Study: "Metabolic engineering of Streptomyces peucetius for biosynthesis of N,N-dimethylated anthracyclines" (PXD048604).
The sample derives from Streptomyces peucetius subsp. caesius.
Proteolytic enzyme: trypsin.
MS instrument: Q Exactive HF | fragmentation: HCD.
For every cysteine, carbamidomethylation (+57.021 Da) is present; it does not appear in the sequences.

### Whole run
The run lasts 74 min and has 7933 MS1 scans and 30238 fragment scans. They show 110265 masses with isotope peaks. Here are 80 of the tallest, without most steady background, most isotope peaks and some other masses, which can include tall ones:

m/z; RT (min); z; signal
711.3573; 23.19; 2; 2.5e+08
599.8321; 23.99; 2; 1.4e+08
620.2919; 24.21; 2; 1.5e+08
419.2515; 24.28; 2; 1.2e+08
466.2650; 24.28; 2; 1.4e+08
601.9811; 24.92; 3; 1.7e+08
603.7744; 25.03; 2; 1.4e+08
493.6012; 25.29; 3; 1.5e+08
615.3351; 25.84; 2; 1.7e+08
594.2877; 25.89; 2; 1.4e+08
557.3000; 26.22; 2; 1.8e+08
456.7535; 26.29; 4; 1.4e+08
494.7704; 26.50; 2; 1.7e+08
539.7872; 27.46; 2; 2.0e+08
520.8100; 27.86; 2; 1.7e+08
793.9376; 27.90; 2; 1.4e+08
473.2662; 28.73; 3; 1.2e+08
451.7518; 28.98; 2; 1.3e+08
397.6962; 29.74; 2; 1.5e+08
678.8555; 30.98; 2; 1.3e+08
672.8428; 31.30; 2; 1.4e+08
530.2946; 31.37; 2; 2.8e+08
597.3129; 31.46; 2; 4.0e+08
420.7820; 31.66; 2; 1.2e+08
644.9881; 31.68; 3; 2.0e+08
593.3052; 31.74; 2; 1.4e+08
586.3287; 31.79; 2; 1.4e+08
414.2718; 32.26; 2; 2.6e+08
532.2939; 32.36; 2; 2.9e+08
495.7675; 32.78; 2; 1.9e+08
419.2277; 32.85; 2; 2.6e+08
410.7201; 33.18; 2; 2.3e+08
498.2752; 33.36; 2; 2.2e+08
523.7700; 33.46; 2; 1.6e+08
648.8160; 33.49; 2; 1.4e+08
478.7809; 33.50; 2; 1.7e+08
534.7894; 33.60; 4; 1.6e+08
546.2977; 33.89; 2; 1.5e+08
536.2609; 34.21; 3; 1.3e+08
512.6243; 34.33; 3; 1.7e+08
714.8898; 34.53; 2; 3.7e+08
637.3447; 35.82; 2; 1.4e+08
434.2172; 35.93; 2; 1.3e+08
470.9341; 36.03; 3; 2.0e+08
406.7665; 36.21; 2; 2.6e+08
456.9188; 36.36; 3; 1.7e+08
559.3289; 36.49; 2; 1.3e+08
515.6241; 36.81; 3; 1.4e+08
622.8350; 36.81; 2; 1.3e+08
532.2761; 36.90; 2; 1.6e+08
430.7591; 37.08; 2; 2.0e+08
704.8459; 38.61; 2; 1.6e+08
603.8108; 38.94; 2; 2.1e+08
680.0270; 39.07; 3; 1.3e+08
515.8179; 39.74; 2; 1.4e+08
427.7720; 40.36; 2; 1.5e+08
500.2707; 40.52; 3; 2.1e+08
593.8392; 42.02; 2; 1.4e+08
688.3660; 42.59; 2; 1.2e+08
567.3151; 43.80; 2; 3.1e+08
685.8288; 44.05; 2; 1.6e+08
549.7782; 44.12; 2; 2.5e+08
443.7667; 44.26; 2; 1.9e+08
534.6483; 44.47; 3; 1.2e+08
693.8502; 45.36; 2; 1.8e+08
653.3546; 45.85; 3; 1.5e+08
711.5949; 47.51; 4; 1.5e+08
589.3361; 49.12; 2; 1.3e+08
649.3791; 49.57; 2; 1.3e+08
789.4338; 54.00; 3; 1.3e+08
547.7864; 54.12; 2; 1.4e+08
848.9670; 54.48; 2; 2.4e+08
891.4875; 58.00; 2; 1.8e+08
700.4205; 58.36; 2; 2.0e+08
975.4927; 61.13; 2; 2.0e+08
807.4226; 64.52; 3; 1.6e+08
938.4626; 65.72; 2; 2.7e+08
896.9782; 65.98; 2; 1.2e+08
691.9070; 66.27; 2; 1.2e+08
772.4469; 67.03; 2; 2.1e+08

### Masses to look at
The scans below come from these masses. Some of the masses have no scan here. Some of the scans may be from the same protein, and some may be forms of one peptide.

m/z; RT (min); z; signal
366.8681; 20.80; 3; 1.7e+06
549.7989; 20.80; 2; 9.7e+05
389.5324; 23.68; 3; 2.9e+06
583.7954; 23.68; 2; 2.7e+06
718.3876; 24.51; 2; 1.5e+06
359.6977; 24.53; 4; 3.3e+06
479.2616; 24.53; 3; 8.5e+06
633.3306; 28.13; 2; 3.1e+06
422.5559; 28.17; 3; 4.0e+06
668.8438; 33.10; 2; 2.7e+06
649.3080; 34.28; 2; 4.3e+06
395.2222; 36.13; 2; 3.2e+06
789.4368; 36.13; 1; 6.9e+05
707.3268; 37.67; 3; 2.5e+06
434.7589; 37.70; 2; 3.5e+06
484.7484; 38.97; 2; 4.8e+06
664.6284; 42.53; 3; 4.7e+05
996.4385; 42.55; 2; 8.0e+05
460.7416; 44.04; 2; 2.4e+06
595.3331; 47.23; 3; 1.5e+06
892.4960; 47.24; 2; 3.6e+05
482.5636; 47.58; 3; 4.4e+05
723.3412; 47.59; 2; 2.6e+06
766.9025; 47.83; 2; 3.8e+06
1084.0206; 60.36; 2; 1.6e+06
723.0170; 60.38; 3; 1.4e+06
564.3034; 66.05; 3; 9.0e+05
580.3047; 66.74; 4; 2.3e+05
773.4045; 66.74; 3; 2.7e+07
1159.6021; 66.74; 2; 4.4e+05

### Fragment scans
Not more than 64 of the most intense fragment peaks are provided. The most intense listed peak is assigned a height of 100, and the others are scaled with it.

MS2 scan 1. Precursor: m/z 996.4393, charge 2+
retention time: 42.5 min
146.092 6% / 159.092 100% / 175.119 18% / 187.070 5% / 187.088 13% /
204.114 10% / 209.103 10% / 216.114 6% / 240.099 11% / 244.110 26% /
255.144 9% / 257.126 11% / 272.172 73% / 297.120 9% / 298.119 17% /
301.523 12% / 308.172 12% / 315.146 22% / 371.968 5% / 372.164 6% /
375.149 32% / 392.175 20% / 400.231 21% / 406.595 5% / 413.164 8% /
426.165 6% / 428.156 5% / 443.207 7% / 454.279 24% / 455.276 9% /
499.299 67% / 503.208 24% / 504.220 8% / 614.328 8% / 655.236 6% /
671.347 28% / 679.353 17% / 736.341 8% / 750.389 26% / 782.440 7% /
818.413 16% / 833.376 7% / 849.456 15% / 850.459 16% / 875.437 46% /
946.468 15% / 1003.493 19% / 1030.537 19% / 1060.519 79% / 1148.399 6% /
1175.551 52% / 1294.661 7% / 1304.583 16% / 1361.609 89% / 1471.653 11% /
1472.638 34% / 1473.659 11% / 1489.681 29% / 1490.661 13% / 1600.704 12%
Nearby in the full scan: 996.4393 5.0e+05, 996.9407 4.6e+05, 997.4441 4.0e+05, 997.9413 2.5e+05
Plausible peptides: {"MGWQQGEDGGAGFGDVQPR": "high, 99%"}
From: Aminoacyltransferase (OGH68_18515, A0ABY6I980)
Fragment matches:
m/z 175.119: y1+
m/z 272.172: y2+
m/z 400.231: y3+
m/z 499.299: y4+
m/z 614.328: y5+
m/z 671.347: y6+
m/z 818.413: y7+
m/z 875.437: y8+
m/z 946.468: y9+
m/z 1003.493: y10+
m/z 1060.519: y11+
m/z 1175.551: y12+
m/z 1304.583: y13+
m/z 1361.609: y14+
m/z 1489.681: y15+
m/z 375.149: b3+
m/z 503.208: b4+
m/z 255.144: y2-NH3+
m/z 1471.653: y15-H2O+
m/z 1472.638: y15-NH3+
m/z 1600.704: y16-NH3+
m/z 187.070: int(GE)
m/z 216.114: int(GW-CO)
m/z 244.110: int(GW)
m/z 257.126: int(QQ)
m/z 315.146: int(WQ)
m/z 372.164: int(GWQ)
m/z 443.207: int(WQQ)
m/z 159.092: immonium W

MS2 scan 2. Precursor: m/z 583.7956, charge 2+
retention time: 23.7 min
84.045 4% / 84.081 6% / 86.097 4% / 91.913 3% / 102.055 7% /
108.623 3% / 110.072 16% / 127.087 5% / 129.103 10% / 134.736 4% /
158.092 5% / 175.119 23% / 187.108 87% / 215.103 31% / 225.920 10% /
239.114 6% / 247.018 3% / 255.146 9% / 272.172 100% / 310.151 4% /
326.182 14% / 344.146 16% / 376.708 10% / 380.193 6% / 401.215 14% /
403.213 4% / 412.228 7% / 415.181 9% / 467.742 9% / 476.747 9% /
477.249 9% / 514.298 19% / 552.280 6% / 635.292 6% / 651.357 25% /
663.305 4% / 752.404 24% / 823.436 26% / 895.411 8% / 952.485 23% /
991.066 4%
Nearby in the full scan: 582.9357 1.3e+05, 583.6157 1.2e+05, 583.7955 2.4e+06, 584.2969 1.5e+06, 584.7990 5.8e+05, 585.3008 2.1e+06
Plausible peptides: {"DVEATHIEPR": "high, 99%"}
From: Aminoacyltransferase (OGH68_18515, A0ABY6I980)
Fragment matches:
m/z 175.119: y1+
m/z 272.172: y2+
m/z 401.215: y3+
m/z 514.298: y4+
m/z 651.357: y5+
m/z 326.182: y5++
m/z 752.404: y6+
m/z 376.708: y6++
m/z 823.436: y7+
m/z 412.228: y7++
m/z 952.485: y8+
m/z 476.747: y8++
m/z 215.103: b2+
m/z 344.146: b3+
m/z 415.181: b4+
m/z 895.411: b8+
m/z 158.092: y1-NH3+
m/z 255.146: y2-NH3+
m/z 403.213: y7-H2O++
m/z 467.742: y8-H2O++
m/z 187.108: a2+
m/z 239.114: int(TH)
m/z 310.151: int(ATH)
m/z 380.193: int(HIE)
m/z 477.249: int(HIEP)
m/z 84.045: immonium E-H2O
m/z 86.097: immonium L/I
m/z 102.055: immonium E
m/z 110.072: immonium H

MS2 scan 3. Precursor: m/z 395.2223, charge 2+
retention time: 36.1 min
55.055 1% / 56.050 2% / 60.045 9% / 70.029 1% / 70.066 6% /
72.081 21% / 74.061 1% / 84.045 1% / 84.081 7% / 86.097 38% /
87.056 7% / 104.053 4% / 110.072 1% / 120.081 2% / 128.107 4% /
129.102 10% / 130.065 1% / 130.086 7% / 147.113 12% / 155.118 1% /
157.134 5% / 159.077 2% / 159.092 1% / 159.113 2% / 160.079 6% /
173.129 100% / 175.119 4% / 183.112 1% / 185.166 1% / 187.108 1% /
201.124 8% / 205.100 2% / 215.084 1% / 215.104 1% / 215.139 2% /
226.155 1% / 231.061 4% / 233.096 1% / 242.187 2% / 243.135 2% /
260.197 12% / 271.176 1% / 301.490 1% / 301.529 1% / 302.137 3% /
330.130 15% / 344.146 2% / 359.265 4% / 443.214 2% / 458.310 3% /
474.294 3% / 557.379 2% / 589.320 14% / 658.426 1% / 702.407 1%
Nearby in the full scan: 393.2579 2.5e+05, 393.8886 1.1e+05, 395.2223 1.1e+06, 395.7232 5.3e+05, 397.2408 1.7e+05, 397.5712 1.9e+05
Plausible peptides: {"SLDDVLK": "high, 98%"}
From: Aminoacyltransferase (OGH68_18515, A0ABY6I980)
Fragment matches:
m/z 147.113: y1+
m/z 260.197: y2+
m/z 359.265: y3+
m/z 474.294: y4+
m/z 589.320: y5+
m/z 702.407: y6+
m/z 201.124: b2+
m/z 129.102: y1-H2O+
m/z 130.086: y1-NH3+
m/z 242.187: y2-H2O+
m/z 183.112: b2-H2O+
m/z 60.045: a1+
m/z 173.129: a2+
m/z 187.108: int(DV-CO)
m/z 215.104: int(DV)
m/z 231.061: int(DD)
m/z 330.130: int(DDV)
m/z 344.146: int(LDD)
m/z 443.214: int(LDDV)
m/z 72.081: immonium V
m/z 84.081: immonium K-NH3
m/z 86.097: immonium L/I

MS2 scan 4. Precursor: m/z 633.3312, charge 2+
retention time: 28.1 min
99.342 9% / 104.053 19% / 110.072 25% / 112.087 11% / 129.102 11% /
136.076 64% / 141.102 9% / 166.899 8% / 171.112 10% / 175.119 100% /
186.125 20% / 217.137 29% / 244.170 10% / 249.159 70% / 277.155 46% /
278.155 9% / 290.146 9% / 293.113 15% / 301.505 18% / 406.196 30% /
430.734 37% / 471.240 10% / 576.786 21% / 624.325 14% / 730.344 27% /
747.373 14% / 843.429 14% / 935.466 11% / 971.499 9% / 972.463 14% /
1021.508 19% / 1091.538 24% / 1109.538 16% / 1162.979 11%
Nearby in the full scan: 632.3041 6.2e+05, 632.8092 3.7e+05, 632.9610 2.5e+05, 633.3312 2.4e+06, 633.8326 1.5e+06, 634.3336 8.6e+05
Plausible peptides: {"LYEITAERDR": "fairly high, 90%"}
From: Aminoacyltransferase (OGH68_18515, A0ABY6I980)
Fragment matches:
m/z 175.119: y1+
m/z 290.146: y2+
m/z 747.373: y6+
m/z 430.734: y7++
m/z 576.786: y9++
m/z 277.155: b2+
m/z 406.196: b3+
m/z 1091.538: b9+
m/z 730.344: y6-NH3+
m/z 843.429: y7-NH3+
m/z 971.499: y8-H2O+
m/z 249.159: a2+
m/z 624.325: parent-H2O++
m/z 293.113: int(YE)
m/z 112.087: immonium R-NH3
m/z 136.076: immonium Y

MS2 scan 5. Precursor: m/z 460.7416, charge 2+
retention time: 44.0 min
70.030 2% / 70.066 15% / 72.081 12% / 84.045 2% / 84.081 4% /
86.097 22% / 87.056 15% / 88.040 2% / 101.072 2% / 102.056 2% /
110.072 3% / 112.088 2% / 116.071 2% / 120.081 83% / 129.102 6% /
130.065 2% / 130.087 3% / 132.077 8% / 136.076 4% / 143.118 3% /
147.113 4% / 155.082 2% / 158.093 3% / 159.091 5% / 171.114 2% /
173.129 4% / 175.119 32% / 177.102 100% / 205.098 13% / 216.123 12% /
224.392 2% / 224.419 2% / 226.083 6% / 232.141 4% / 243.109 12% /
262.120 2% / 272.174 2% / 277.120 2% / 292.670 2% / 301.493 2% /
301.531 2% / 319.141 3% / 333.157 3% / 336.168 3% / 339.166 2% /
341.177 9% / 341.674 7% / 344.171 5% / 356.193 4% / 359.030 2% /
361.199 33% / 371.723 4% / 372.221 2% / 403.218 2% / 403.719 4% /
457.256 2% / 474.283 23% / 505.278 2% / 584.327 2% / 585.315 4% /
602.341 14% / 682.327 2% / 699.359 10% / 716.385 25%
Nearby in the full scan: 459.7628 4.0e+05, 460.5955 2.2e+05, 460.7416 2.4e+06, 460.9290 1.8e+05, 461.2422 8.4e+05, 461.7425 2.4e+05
Plausible peptides: {"GFNQLWR": "high, 99%"}
From: Aminoacyltransferase (OGH68_18515, A0ABY6I980)
Fragment matches:
m/z 175.119: y1+
m/z 361.199: y2+
m/z 474.283: y3+
m/z 602.341: y4+
m/z 716.385: y5+
m/z 205.098: b2+
m/z 319.141: b3+
m/z 158.093: y1-NH3+
m/z 344.171: y2-NH3+
m/z 457.256: y3-NH3+
m/z 584.327: y4-H2O+
m/z 585.315: y4-NH3+
m/z 699.359: y5-NH3+
m/z 177.102: a2+
m/z 243.109: int(NQ)
m/z 262.120: int(FN)
m/z 356.193: int(NQL)
m/z 84.045: immonium Q-NH3
m/z 86.097: immonium L/I
m/z 87.056: immonium N
m/z 101.072: immonium Q
m/z 112.088: immonium R-NH3
m/z 120.081: immonium F
m/z 159.091: immonium W

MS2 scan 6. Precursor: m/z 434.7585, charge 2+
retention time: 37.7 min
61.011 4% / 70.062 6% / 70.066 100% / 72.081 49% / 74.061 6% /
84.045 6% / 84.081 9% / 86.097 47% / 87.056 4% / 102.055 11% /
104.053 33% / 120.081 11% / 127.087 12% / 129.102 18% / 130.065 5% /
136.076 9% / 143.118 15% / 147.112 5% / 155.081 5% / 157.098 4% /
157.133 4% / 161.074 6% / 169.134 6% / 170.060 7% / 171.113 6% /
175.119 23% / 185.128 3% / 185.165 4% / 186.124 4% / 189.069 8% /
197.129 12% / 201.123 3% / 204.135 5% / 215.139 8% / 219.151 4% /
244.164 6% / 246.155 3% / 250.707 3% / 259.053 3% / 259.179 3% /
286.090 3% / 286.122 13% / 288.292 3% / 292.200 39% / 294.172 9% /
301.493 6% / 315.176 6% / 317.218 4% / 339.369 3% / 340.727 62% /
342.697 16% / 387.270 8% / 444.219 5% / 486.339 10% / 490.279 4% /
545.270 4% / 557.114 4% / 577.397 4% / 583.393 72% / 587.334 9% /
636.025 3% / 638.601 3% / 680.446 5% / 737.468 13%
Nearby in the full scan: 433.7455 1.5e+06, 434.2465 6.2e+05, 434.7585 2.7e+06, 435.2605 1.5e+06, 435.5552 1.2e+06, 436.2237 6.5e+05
Plausible peptides: {"MGPPVVIR": "high, 99%"}
From: Aminoacyltransferase (OGH68_18515, A0ABY6I980)
Fragment matches:
m/z 175.119: y1+
m/z 387.270: y3+
m/z 486.339: y4+
m/z 583.393: y5+
m/z 292.200: y5++
m/z 680.446: y6+
m/z 340.727: y6++
m/z 737.468: y7+
m/z 189.069: b2+
m/z 286.122: b3+
m/z 161.074: a2+
m/z 127.087: int(GP-CO)
m/z 155.081: int(GP)
m/z 169.134: int(PV-CO)
m/z 197.129: int(PV)
m/z 70.066: immonium P
m/z 72.081: immonium V
m/z 86.097: immonium L/I
m/z 104.053: immonium M

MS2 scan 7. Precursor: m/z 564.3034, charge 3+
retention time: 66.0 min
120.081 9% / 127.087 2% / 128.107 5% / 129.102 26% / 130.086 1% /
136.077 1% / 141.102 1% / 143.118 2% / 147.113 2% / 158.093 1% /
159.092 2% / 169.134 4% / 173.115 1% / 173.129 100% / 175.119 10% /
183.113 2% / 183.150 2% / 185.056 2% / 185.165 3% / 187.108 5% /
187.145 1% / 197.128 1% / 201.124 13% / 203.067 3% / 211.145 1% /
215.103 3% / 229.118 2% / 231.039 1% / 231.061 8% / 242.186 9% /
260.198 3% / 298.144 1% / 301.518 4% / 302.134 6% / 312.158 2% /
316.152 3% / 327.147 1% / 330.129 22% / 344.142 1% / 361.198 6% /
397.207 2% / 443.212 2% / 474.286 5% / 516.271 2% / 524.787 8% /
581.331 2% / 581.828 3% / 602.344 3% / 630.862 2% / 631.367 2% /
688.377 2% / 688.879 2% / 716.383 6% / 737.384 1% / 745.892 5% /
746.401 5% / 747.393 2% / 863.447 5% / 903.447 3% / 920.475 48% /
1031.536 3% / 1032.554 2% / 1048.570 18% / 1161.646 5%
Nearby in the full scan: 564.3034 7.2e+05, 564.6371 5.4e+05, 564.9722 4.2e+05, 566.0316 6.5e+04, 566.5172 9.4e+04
Against scan 5, the neutral mass is about 770.42 Da heavier. Shared peaks include scan 5's y1+, y2+, y3+, y4+ and y5+.
Plausible peptides: {"SLDDVLKGFNQLWR": "high, 99%"}
From: Aminoacyltransferase (OGH68_18515, A0ABY6I980)
Fragment matches:
m/z 175.119: y1+
m/z 361.198: y2+
m/z 474.286: y3+
m/z 602.344: y4+
m/z 716.383: y5+
m/z 863.447: y6+
m/z 920.475: y7+
m/z 1048.570: y8+
m/z 524.787: y8++
m/z 1161.646: y9+
m/z 581.331: y9++
m/z 630.862: y10++
m/z 688.377: y11++
m/z 745.892: y12++
m/z 201.124: b2+
m/z 316.152: b3+
m/z 158.093: y1-NH3+
m/z 903.447: y7-NH3+
m/z 1031.536: y8-NH3+
m/z 516.271: y8-NH3++
m/z 737.384: y12-NH3++
m/z 183.113: b2-H2O+
m/z 298.144: b3-H2O+
m/z 173.129: a2+
m/z 187.108: int(DV-CO)
m/z 203.067: int(DD-CO)
m/z 215.103: int(DV)
m/z 229.118: int(LD)
m/z 231.061: int(DD)
m/z 242.186: int(LK)
m/z 330.129: int(DDV)
m/z 443.212: int(LDDV)
m/z 120.081: immonium F
m/z 159.092: immonium W
m/z 631.367: y10++ isotope
m/z 688.879: y11++ isotope

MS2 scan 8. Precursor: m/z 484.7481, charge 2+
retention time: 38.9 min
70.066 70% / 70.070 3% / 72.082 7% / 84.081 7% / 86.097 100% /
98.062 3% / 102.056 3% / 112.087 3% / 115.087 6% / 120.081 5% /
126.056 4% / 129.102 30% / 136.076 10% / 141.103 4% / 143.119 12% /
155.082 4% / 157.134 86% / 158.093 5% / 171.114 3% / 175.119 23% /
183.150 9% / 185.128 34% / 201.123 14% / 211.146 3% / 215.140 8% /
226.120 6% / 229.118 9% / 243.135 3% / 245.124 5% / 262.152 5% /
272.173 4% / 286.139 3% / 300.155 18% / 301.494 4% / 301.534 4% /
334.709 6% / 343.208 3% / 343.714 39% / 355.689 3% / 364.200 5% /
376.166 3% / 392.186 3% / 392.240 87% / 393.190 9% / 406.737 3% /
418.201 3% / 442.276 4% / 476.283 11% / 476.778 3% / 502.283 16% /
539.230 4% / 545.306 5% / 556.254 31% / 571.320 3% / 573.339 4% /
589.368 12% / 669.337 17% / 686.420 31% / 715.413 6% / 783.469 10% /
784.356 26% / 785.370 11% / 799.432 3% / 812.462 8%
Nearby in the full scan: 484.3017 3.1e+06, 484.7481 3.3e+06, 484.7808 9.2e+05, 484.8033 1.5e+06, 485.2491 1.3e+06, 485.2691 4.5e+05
Plausible peptides: {"ALDLYMSR": "low, 50%", "ALDIYMSR": "low, 50%"}
I/L variants: identical fragment masses.
From: Aminoacyltransferase (OGH68_18515, A0ABY6I980)
Fragment matches under the best match:
m/z 175.119: y1+
m/z 262.152: y2+
m/z 393.190: y3+
m/z 556.254: y4+
m/z 669.337: y5+
m/z 185.128: b2+
m/z 300.155: b3+
m/z 158.093: y1-NH3+
m/z 245.124: y2-NH3+
m/z 376.166: y3-NH3+
m/z 539.230: y4-NH3+
m/z 157.134: a2+
m/z 201.123: int(LD-CO)
m/z 229.118: int(LD)
m/z 86.097: immonium L/I
m/z 112.087: immonium R-NH3
m/z 136.076: immonium Y
Probably co-isolated: GIDLEVAPR (2+), giving b2+ 171.114, y2+ 272.173, b3+ 286.139, y3+ 343.208, y4+ 442.276, y5+ 571.320, y7+ 799.432

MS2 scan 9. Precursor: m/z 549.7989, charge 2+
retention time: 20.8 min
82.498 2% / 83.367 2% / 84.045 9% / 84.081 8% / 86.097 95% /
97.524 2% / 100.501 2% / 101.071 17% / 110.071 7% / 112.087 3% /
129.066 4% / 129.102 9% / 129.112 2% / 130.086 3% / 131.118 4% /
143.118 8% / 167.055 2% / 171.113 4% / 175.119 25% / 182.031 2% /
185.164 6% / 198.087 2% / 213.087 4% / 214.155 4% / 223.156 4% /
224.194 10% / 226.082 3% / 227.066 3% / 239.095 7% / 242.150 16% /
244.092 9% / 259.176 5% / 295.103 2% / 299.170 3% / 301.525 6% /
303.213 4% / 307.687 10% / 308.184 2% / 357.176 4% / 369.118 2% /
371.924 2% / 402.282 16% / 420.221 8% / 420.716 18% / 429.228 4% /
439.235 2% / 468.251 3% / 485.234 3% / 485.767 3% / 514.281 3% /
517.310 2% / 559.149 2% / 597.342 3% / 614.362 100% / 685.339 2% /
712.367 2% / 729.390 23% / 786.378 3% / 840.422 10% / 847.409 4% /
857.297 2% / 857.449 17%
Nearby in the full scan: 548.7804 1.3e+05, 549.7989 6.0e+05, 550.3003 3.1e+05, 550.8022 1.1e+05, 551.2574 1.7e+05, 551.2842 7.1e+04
Plausible peptides: {"AGIQDPDVKR": "high, 99%"}
From: Aminoacyltransferase (OGH68_18515, A0ABY6I980)
Fragment matches:
m/z 175.119: y1+
m/z 303.213: y2+
m/z 402.282: y3+
m/z 517.310: y4+
m/z 614.362: y5+
m/z 307.687: y5++
m/z 729.390: y6+
m/z 857.449: y7+
m/z 429.228: y7++
m/z 485.767: y8++
m/z 514.281: y9++
m/z 129.066: b2+
m/z 242.150: b3+
m/z 485.234: b5+
m/z 597.342: y5-NH3+
m/z 299.170: y5-NH3++
m/z 712.367: y6-NH3+
m/z 840.422: y7-NH3+
m/z 420.221: y7-H2O++
m/z 420.716: y7-NH3++
m/z 101.071: a2+
m/z 214.155: a3+
m/z 143.118: int(GI-CO)
m/z 171.113: int(GI)
m/z 213.087: int(DP)
m/z 244.092: int(QD)
m/z 357.176: int(IQD)
m/z 84.045: immonium Q-NH3
m/z 84.081: immonium K-NH3
m/z 86.097: immonium L/I
m/z 112.087: immonium R-NH3
m/z 129.112: immonium R

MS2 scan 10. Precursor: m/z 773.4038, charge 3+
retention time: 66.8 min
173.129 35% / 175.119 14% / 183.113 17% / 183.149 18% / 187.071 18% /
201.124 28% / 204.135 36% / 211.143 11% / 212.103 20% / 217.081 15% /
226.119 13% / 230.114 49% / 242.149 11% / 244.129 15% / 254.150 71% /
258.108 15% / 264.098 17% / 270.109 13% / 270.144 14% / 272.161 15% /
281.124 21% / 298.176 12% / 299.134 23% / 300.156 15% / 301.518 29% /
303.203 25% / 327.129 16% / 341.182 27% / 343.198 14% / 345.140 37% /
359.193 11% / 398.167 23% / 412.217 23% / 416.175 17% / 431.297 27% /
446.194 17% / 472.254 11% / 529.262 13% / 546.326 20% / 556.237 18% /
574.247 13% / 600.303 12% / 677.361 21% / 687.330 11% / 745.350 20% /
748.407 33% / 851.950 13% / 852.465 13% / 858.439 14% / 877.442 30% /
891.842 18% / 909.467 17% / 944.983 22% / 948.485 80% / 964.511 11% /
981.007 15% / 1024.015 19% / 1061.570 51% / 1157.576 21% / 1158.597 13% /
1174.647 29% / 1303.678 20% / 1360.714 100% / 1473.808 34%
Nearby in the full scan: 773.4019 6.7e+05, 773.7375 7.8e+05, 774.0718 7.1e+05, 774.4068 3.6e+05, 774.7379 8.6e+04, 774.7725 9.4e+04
Plausible peptides: {"ASISAADTQIGELIAEAMDKVGK": "high, 99%"}
Fragment matches:
m/z 204.135: y2+
m/z 303.203: y3+
m/z 431.297: y4+
m/z 546.326: y5+
m/z 677.361: y6+
m/z 748.407: y7+
m/z 877.442: y8+
m/z 948.485: y9+
m/z 1061.570: y10+
m/z 1174.647: y11+
m/z 1303.678: y12+
m/z 1360.714: y13+
m/z 1473.808: y14+
m/z 851.950: y16++
m/z 909.467: y17++
m/z 944.983: y18++
m/z 1024.015: y20++
m/z 272.161: b3+
m/z 359.193: b4+
m/z 254.150: b3-H2O+
m/z 341.182: b4-H2O+
m/z 412.217: b5-H2O+
m/z 173.129: int(SI-CO)
m/z 183.113: int(SI-H2O)
m/z 187.071: int(AD)
m/z 201.124: int(SI)
m/z 212.103: int(TQ-H2O)
m/z 217.081: int(DT)
m/z 230.114: int(TQ)
m/z 242.149: int(QI)
m/z 244.129: int(DK)
m/z 258.108: int(AAD)
m/z 300.156: int(IGE)
m/z 327.129: int(DTQ-H2O)
m/z 343.198: int(TQI)
m/z 345.140: int(DTQ)
m/z 416.175: int(ADTQ)

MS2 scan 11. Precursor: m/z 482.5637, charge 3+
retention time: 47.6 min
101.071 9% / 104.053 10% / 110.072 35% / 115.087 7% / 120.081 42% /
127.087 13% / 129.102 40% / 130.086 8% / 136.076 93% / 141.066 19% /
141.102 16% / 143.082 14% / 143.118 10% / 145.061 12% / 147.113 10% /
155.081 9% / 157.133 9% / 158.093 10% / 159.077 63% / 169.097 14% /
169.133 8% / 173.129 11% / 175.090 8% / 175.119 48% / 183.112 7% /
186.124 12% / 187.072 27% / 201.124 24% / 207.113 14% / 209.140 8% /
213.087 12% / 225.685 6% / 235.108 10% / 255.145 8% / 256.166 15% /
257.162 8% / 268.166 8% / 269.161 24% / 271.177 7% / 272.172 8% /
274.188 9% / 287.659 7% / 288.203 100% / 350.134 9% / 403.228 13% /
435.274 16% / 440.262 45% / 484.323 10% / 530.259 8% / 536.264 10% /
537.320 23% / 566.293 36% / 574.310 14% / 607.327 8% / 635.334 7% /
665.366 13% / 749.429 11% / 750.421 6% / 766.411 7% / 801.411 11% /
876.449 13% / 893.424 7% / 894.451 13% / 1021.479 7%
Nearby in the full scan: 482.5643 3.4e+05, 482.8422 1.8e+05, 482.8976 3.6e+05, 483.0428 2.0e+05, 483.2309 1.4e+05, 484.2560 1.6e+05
Plausible peptides: {"DAYAMGATVYDLR": "high, 99%"}
From: Aminoacyltransferase (OGH68_18515, A0ABY6I980)
Fragment matches:
m/z 175.119: y1+
m/z 288.203: y2+
m/z 403.228: y3+
m/z 566.293: y4+
m/z 665.366: y5+
m/z 766.411: y6+
m/z 187.072: b2+
m/z 350.134: b3+
m/z 158.093: y1-NH3+
m/z 271.177: y2-NH3+
m/z 876.449: y8-H2O+
m/z 159.077: a2+
m/z 173.129: int(TV-CO)
m/z 183.112: int(TV-H2O)
m/z 201.124: int(TV)
m/z 207.113: int(AY-CO)
m/z 235.108: int(AY)
m/z 104.053: immonium M
m/z 136.076: immonium Y

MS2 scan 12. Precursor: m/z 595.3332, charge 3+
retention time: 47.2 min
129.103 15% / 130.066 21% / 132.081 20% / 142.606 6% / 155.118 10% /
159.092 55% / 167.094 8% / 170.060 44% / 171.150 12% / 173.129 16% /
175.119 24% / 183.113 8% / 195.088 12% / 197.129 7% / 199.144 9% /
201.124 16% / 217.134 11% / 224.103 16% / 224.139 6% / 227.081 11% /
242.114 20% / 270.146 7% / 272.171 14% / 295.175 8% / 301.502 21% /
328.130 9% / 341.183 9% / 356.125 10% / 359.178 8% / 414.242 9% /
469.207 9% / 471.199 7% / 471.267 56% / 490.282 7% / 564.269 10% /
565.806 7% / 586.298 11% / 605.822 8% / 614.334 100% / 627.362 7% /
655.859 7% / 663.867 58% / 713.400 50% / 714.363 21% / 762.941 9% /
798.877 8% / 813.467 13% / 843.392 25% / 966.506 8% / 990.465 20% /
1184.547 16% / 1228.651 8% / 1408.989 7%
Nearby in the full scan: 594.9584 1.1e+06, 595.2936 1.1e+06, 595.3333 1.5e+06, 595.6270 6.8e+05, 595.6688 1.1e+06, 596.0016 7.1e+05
Plausible peptides: {"ASTVVVPFNLEAQRPR": "high, 99%"}
Fragment matches:
m/z 175.119: y1+
m/z 272.171: y2+
m/z 627.362: y5+
m/z 565.806: y9++
m/z 614.334: y10++
m/z 663.867: y11++
m/z 713.400: y12++
m/z 762.941: y13++
m/z 813.467: y14++
m/z 1228.651: b12+
m/z 966.506: y8-NH3+
m/z 605.822: y10-NH3++
m/z 242.114: b3-H2O+
m/z 341.183: b4-H2O+
Probably co-isolated: WGELIGHFEGADGPAAR (3+), giving y4+ 414.242, y5+ 471.267, y9+ 843.392, y10+ 990.465, y12+ 1184.547

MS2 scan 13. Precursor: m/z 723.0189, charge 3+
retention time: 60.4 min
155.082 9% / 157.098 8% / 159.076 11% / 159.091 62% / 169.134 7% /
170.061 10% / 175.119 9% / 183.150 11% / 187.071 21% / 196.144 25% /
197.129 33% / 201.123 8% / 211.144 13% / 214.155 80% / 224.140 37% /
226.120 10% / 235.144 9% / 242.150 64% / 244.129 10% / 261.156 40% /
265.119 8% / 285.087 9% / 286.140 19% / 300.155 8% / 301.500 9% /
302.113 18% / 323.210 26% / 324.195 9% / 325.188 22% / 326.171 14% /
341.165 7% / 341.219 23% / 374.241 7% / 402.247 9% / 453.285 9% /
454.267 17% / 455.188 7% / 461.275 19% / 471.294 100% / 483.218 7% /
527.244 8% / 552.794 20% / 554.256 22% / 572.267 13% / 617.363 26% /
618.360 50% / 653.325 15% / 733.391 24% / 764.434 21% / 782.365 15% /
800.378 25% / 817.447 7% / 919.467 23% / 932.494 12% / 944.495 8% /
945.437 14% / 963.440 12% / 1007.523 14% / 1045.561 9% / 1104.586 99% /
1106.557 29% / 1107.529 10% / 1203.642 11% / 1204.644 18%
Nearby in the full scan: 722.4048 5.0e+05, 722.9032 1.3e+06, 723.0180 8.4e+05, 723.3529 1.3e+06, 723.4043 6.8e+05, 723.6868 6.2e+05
Plausible peptides: {"VGTGGEAVEYVGEWDFPLNK": "high, 99%"}
From: Aminoacyltransferase (OGH68_18515, A0ABY6I980)
Fragment matches:
m/z 261.156: y2+
m/z 374.241: y3+
m/z 471.294: y4+
m/z 618.360: y5+
m/z 733.391: y6+
m/z 919.467: y7+
m/z 157.098: b2+
m/z 572.267: b7+
m/z 800.378: b9+
m/z 963.440: b10+
m/z 244.129: y2-NH3+
m/z 453.285: y4-H2O+
m/z 454.267: y4-NH3+
m/z 483.218: b6-H2O+
m/z 554.256: b7-H2O+
m/z 653.325: b8-H2O+
m/z 782.365: b9-H2O+
m/z 945.437: b10-H2O+
m/z 286.140: int(VGE)
m/z 300.155: int(EAV)
m/z 325.188: int(PLN)
m/z 159.091: immonium W

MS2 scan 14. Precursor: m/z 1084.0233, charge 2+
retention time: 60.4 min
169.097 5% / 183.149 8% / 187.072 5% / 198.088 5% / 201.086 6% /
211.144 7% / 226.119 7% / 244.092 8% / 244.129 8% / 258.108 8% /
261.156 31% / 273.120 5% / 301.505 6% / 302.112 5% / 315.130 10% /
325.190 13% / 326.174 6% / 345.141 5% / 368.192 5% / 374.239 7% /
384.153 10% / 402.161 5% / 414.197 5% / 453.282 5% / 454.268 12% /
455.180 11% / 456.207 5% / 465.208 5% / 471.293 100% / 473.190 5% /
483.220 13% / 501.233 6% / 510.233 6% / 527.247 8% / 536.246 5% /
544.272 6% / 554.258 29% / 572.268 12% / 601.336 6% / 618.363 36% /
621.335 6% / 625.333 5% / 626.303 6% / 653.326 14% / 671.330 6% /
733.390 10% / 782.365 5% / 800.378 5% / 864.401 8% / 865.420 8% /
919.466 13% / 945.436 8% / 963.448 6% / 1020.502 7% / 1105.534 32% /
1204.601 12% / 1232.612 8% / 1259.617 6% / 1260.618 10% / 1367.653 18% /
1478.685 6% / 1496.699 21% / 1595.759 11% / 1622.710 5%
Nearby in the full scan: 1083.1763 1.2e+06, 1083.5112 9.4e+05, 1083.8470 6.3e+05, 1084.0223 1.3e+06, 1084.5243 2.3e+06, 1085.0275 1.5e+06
Same neutral mass as scan 13, in a different charge state and at about the same time. Shared peaks include that scan's b9+, b10+, y2+, y3+, y4+, y5+, y6+ and y7+.
Plausible peptides: {"VGTGGEAVEYVGEWDFPLNK": "high, 99%"}
From: Aminoacyltransferase (OGH68_18515, A0ABY6I980)
Fragment matches:
m/z 261.156: y2+
m/z 374.239: y3+
m/z 471.293: y4+
m/z 618.363: y5+
m/z 733.390: y6+
m/z 919.466: y7+
m/z 1105.534: y9+
m/z 1204.601: y10+
m/z 1367.653: y11+
m/z 1496.699: y12+
m/z 1595.759: y13+
m/z 501.233: b6+
m/z 572.268: b7+
m/z 671.330: b8+
m/z 800.378: b9+
m/z 963.448: b10+
m/z 244.129: y2-NH3+
m/z 453.282: y4-H2O+
m/z 454.268: y4-NH3+
m/z 601.336: y5-NH3+
m/z 1478.685: y12-H2O+
m/z 483.220: b6-H2O+
m/z 554.258: b7-H2O+
m/z 653.326: b8-H2O+
m/z 782.365: b9-H2O+
m/z 945.436: b10-H2O+
m/z 544.272: a7+
m/z 183.149: int(PL-CO)
m/z 187.072: int(GE)
m/z 201.086: int(EA)
m/z 211.144: int(PL)
m/z 244.092: int(GGE)
m/z 258.108: int(GEA)
m/z 273.120: int(GTGG)
m/z 302.112: int(WD)
m/z 315.130: int(GGEA)
m/z 325.190: int(PLN)
m/z 345.141: int(TGGE)

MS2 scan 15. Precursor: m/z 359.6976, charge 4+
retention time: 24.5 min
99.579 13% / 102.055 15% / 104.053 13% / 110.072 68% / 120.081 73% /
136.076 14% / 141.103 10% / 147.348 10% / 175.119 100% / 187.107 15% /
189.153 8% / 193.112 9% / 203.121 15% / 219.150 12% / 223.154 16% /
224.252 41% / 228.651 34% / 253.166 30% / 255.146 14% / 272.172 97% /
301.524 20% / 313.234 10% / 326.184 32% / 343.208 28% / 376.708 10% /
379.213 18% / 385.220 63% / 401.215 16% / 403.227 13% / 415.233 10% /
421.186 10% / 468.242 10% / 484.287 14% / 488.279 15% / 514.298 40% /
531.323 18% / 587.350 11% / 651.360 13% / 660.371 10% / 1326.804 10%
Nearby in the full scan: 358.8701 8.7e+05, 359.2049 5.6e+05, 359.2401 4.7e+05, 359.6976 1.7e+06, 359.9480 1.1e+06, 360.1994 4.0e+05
Against scan 2, this peptide measures about 269.18 Da heavier. Recurring here: that scan's y1+, y2+, y3+, y4+, y5+, y5++ and y6++. Shifted by that mass: that scan's b2+ to 484.287 (b4+ here).
Plausible peptides: {"LRDVEATHIEPR": "high, 99%"}
From: Aminoacyltransferase (OGH68_18515, A0ABY6I980)
Fragment matches:
m/z 175.119: y1+
m/z 272.172: y2+
m/z 401.215: y3+
m/z 514.298: y4+
m/z 651.360: y5+
m/z 326.184: y5++
m/z 376.708: y6++
m/z 385.220: b3+
m/z 193.112: b3++
m/z 484.287: b4+
m/z 255.146: y2-NH3+
m/z 253.166: b2-NH3+
m/z 102.055: immonium E
m/z 110.072: immonium H
Probably co-isolated: FVAPEKVER (3+), giving y3+ 403.227, b4+ 415.233, y4+ 531.323, y5+ 660.371

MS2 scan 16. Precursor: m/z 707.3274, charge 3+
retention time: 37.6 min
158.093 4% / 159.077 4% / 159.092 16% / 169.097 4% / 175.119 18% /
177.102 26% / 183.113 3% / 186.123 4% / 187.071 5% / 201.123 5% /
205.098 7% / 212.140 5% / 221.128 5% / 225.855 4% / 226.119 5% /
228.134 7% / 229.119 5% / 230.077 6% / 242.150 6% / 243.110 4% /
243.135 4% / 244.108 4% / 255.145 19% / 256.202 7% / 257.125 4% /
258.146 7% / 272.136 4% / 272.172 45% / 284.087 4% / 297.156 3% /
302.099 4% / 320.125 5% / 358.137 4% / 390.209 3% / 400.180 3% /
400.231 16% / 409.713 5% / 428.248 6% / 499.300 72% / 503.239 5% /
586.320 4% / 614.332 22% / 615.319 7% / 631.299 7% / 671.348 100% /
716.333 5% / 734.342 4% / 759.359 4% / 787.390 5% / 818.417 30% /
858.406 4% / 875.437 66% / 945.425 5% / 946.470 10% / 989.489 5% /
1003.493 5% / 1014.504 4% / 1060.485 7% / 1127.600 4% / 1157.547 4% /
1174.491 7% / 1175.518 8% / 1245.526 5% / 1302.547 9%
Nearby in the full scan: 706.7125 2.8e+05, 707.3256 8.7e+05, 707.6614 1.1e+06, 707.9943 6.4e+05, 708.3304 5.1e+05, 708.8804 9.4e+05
Against scan 1, this peptide measures about 128.10 Da heavier. Recurring here: that scan's y3+, y4+, y5+, y6+, y7+, y8+, y9+ and y10+. Shifted by that mass: scan 1's b3+ to 503.239 (b4+ here), b4+ to 631.299 (b5+ here).
Plausible peptides: {"KMGWQQGEDGGAGFGDVQPR": "high, 99%"}
From: Aminoacyltransferase (OGH68_18515, A0ABY6I980)
Fragment matches:
m/z 175.119: y1+
m/z 272.172: y2+
m/z 400.231: y3+
m/z 499.300: y4+
m/z 614.332: y5+
m/z 671.348: y6+
m/z 818.417: y7+
m/z 409.713: y7++
m/z 875.437: y8+
m/z 946.470: y9+
m/z 1003.493: y10+
m/z 503.239: b4+
m/z 631.299: b5+
m/z 759.359: b6+
m/z 945.425: b8+
m/z 1174.491: b11+
m/z 1245.526: b12+
m/z 1302.547: b13+
m/z 158.093: y1-NH3+
m/z 255.145: y2-NH3+
m/z 858.406: y8-NH3+
m/z 1157.547: y12-H2O+
m/z 400.180: b7-NH3++
m/z 1060.485: parent++
m/z 159.077: int(GE-CO)
m/z 177.102: int(GF-CO)
m/z 187.071: int(GE)
m/z 205.098: int(GF)
m/z 226.119: int(QP)
m/z 228.134: int(VQ)
m/z 230.077: int(DGG)
m/z 243.110: int(GGAG)
m/z 244.108: int(GW)
m/z 257.125: int(QQ)
m/z 284.087: int(GED-H2O)
m/z 302.099: int(GED)
m/z 320.125: int(FGD)
m/z 159.092: immonium W

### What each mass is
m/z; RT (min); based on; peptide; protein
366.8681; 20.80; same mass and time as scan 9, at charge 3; AGIQDPDVKR; Aminoacyltransferase (A0ABY6I980)
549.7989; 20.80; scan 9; AGIQDPDVKR; Aminoacyltransferase (A0ABY6I980)
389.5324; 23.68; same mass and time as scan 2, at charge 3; DVEATHIEPR; Aminoacyltransferase (A0ABY6I980)
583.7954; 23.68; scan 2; DVEATHIEPR; Aminoacyltransferase (A0ABY6I980)
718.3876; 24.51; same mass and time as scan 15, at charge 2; LRDVEATHIEPR; Aminoacyltransferase (A0ABY6I980)
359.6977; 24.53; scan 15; LRDVEATHIEPR; Aminoacyltransferase (A0ABY6I980)
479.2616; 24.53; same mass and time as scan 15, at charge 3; LRDVEATHIEPR; Aminoacyltransferase (A0ABY6I980)
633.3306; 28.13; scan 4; LYEITAERDR; Aminoacyltransferase (A0ABY6I980)
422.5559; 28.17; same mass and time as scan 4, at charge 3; LYEITAERDR; Aminoacyltransferase (A0ABY6I980)
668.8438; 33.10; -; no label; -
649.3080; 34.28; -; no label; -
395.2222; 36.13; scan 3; SLDDVLK; Aminoacyltransferase (A0ABY6I980)
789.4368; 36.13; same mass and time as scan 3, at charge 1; SLDDVLK; Aminoacyltransferase (A0ABY6I980)
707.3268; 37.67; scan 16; KMGWQQGEDGGAGFGDVQPR; Aminoacyltransferase (A0ABY6I980)
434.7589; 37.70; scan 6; MGPPVVIR; Aminoacyltransferase (A0ABY6I980)
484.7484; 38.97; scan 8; ALDLYMSR (I or L uncertain); Aminoacyltransferase (A0ABY6I980)
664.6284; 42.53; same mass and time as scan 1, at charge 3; MGWQQGEDGGAGFGDVQPR; Aminoacyltransferase (A0ABY6I980)
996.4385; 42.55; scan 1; MGWQQGEDGGAGFGDVQPR; Aminoacyltransferase (A0ABY6I980)
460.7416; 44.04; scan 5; GFNQLWR; Aminoacyltransferase (A0ABY6I980)
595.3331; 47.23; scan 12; ASTVVVPFNLEAQRPR; -
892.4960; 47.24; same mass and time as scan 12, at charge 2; ASTVVVPFNLEAQRPR; -
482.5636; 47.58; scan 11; DAYAMGATVYDLR; Aminoacyltransferase (A0ABY6I980)
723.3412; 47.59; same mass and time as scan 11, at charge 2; DAYAMGATVYDLR; Aminoacyltransferase (A0ABY6I980)
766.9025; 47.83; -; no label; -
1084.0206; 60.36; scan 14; VGTGGEAVEYVGEWDFPLNK; Aminoacyltransferase (A0ABY6I980)
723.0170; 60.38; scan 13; VGTGGEAVEYVGEWDFPLNK; Aminoacyltransferase (A0ABY6I980)
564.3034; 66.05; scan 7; SLDDVLKGFNQLWR; Aminoacyltransferase (A0ABY6I980)
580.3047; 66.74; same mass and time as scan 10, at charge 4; ASISAADTQIGELIAEAMDKVGK; -
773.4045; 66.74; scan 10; ASISAADTQIGELIAEAMDKVGK; -
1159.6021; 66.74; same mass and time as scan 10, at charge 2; ASISAADTQIGELIAEAMDKVGK; -

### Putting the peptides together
- Scans 1, 2, 3, 4, 5, 6, 7, 8, 9, 11, 13, 14, 15 and 16: 13 peptides of Aminoacyltransferase (OGH68_18515, A0ABY6I980). These scans cover residues 107-114, 123-144, 154-173, 184-197, 224-233, 308-320, 340-359 and 364-371 of its 372 residues.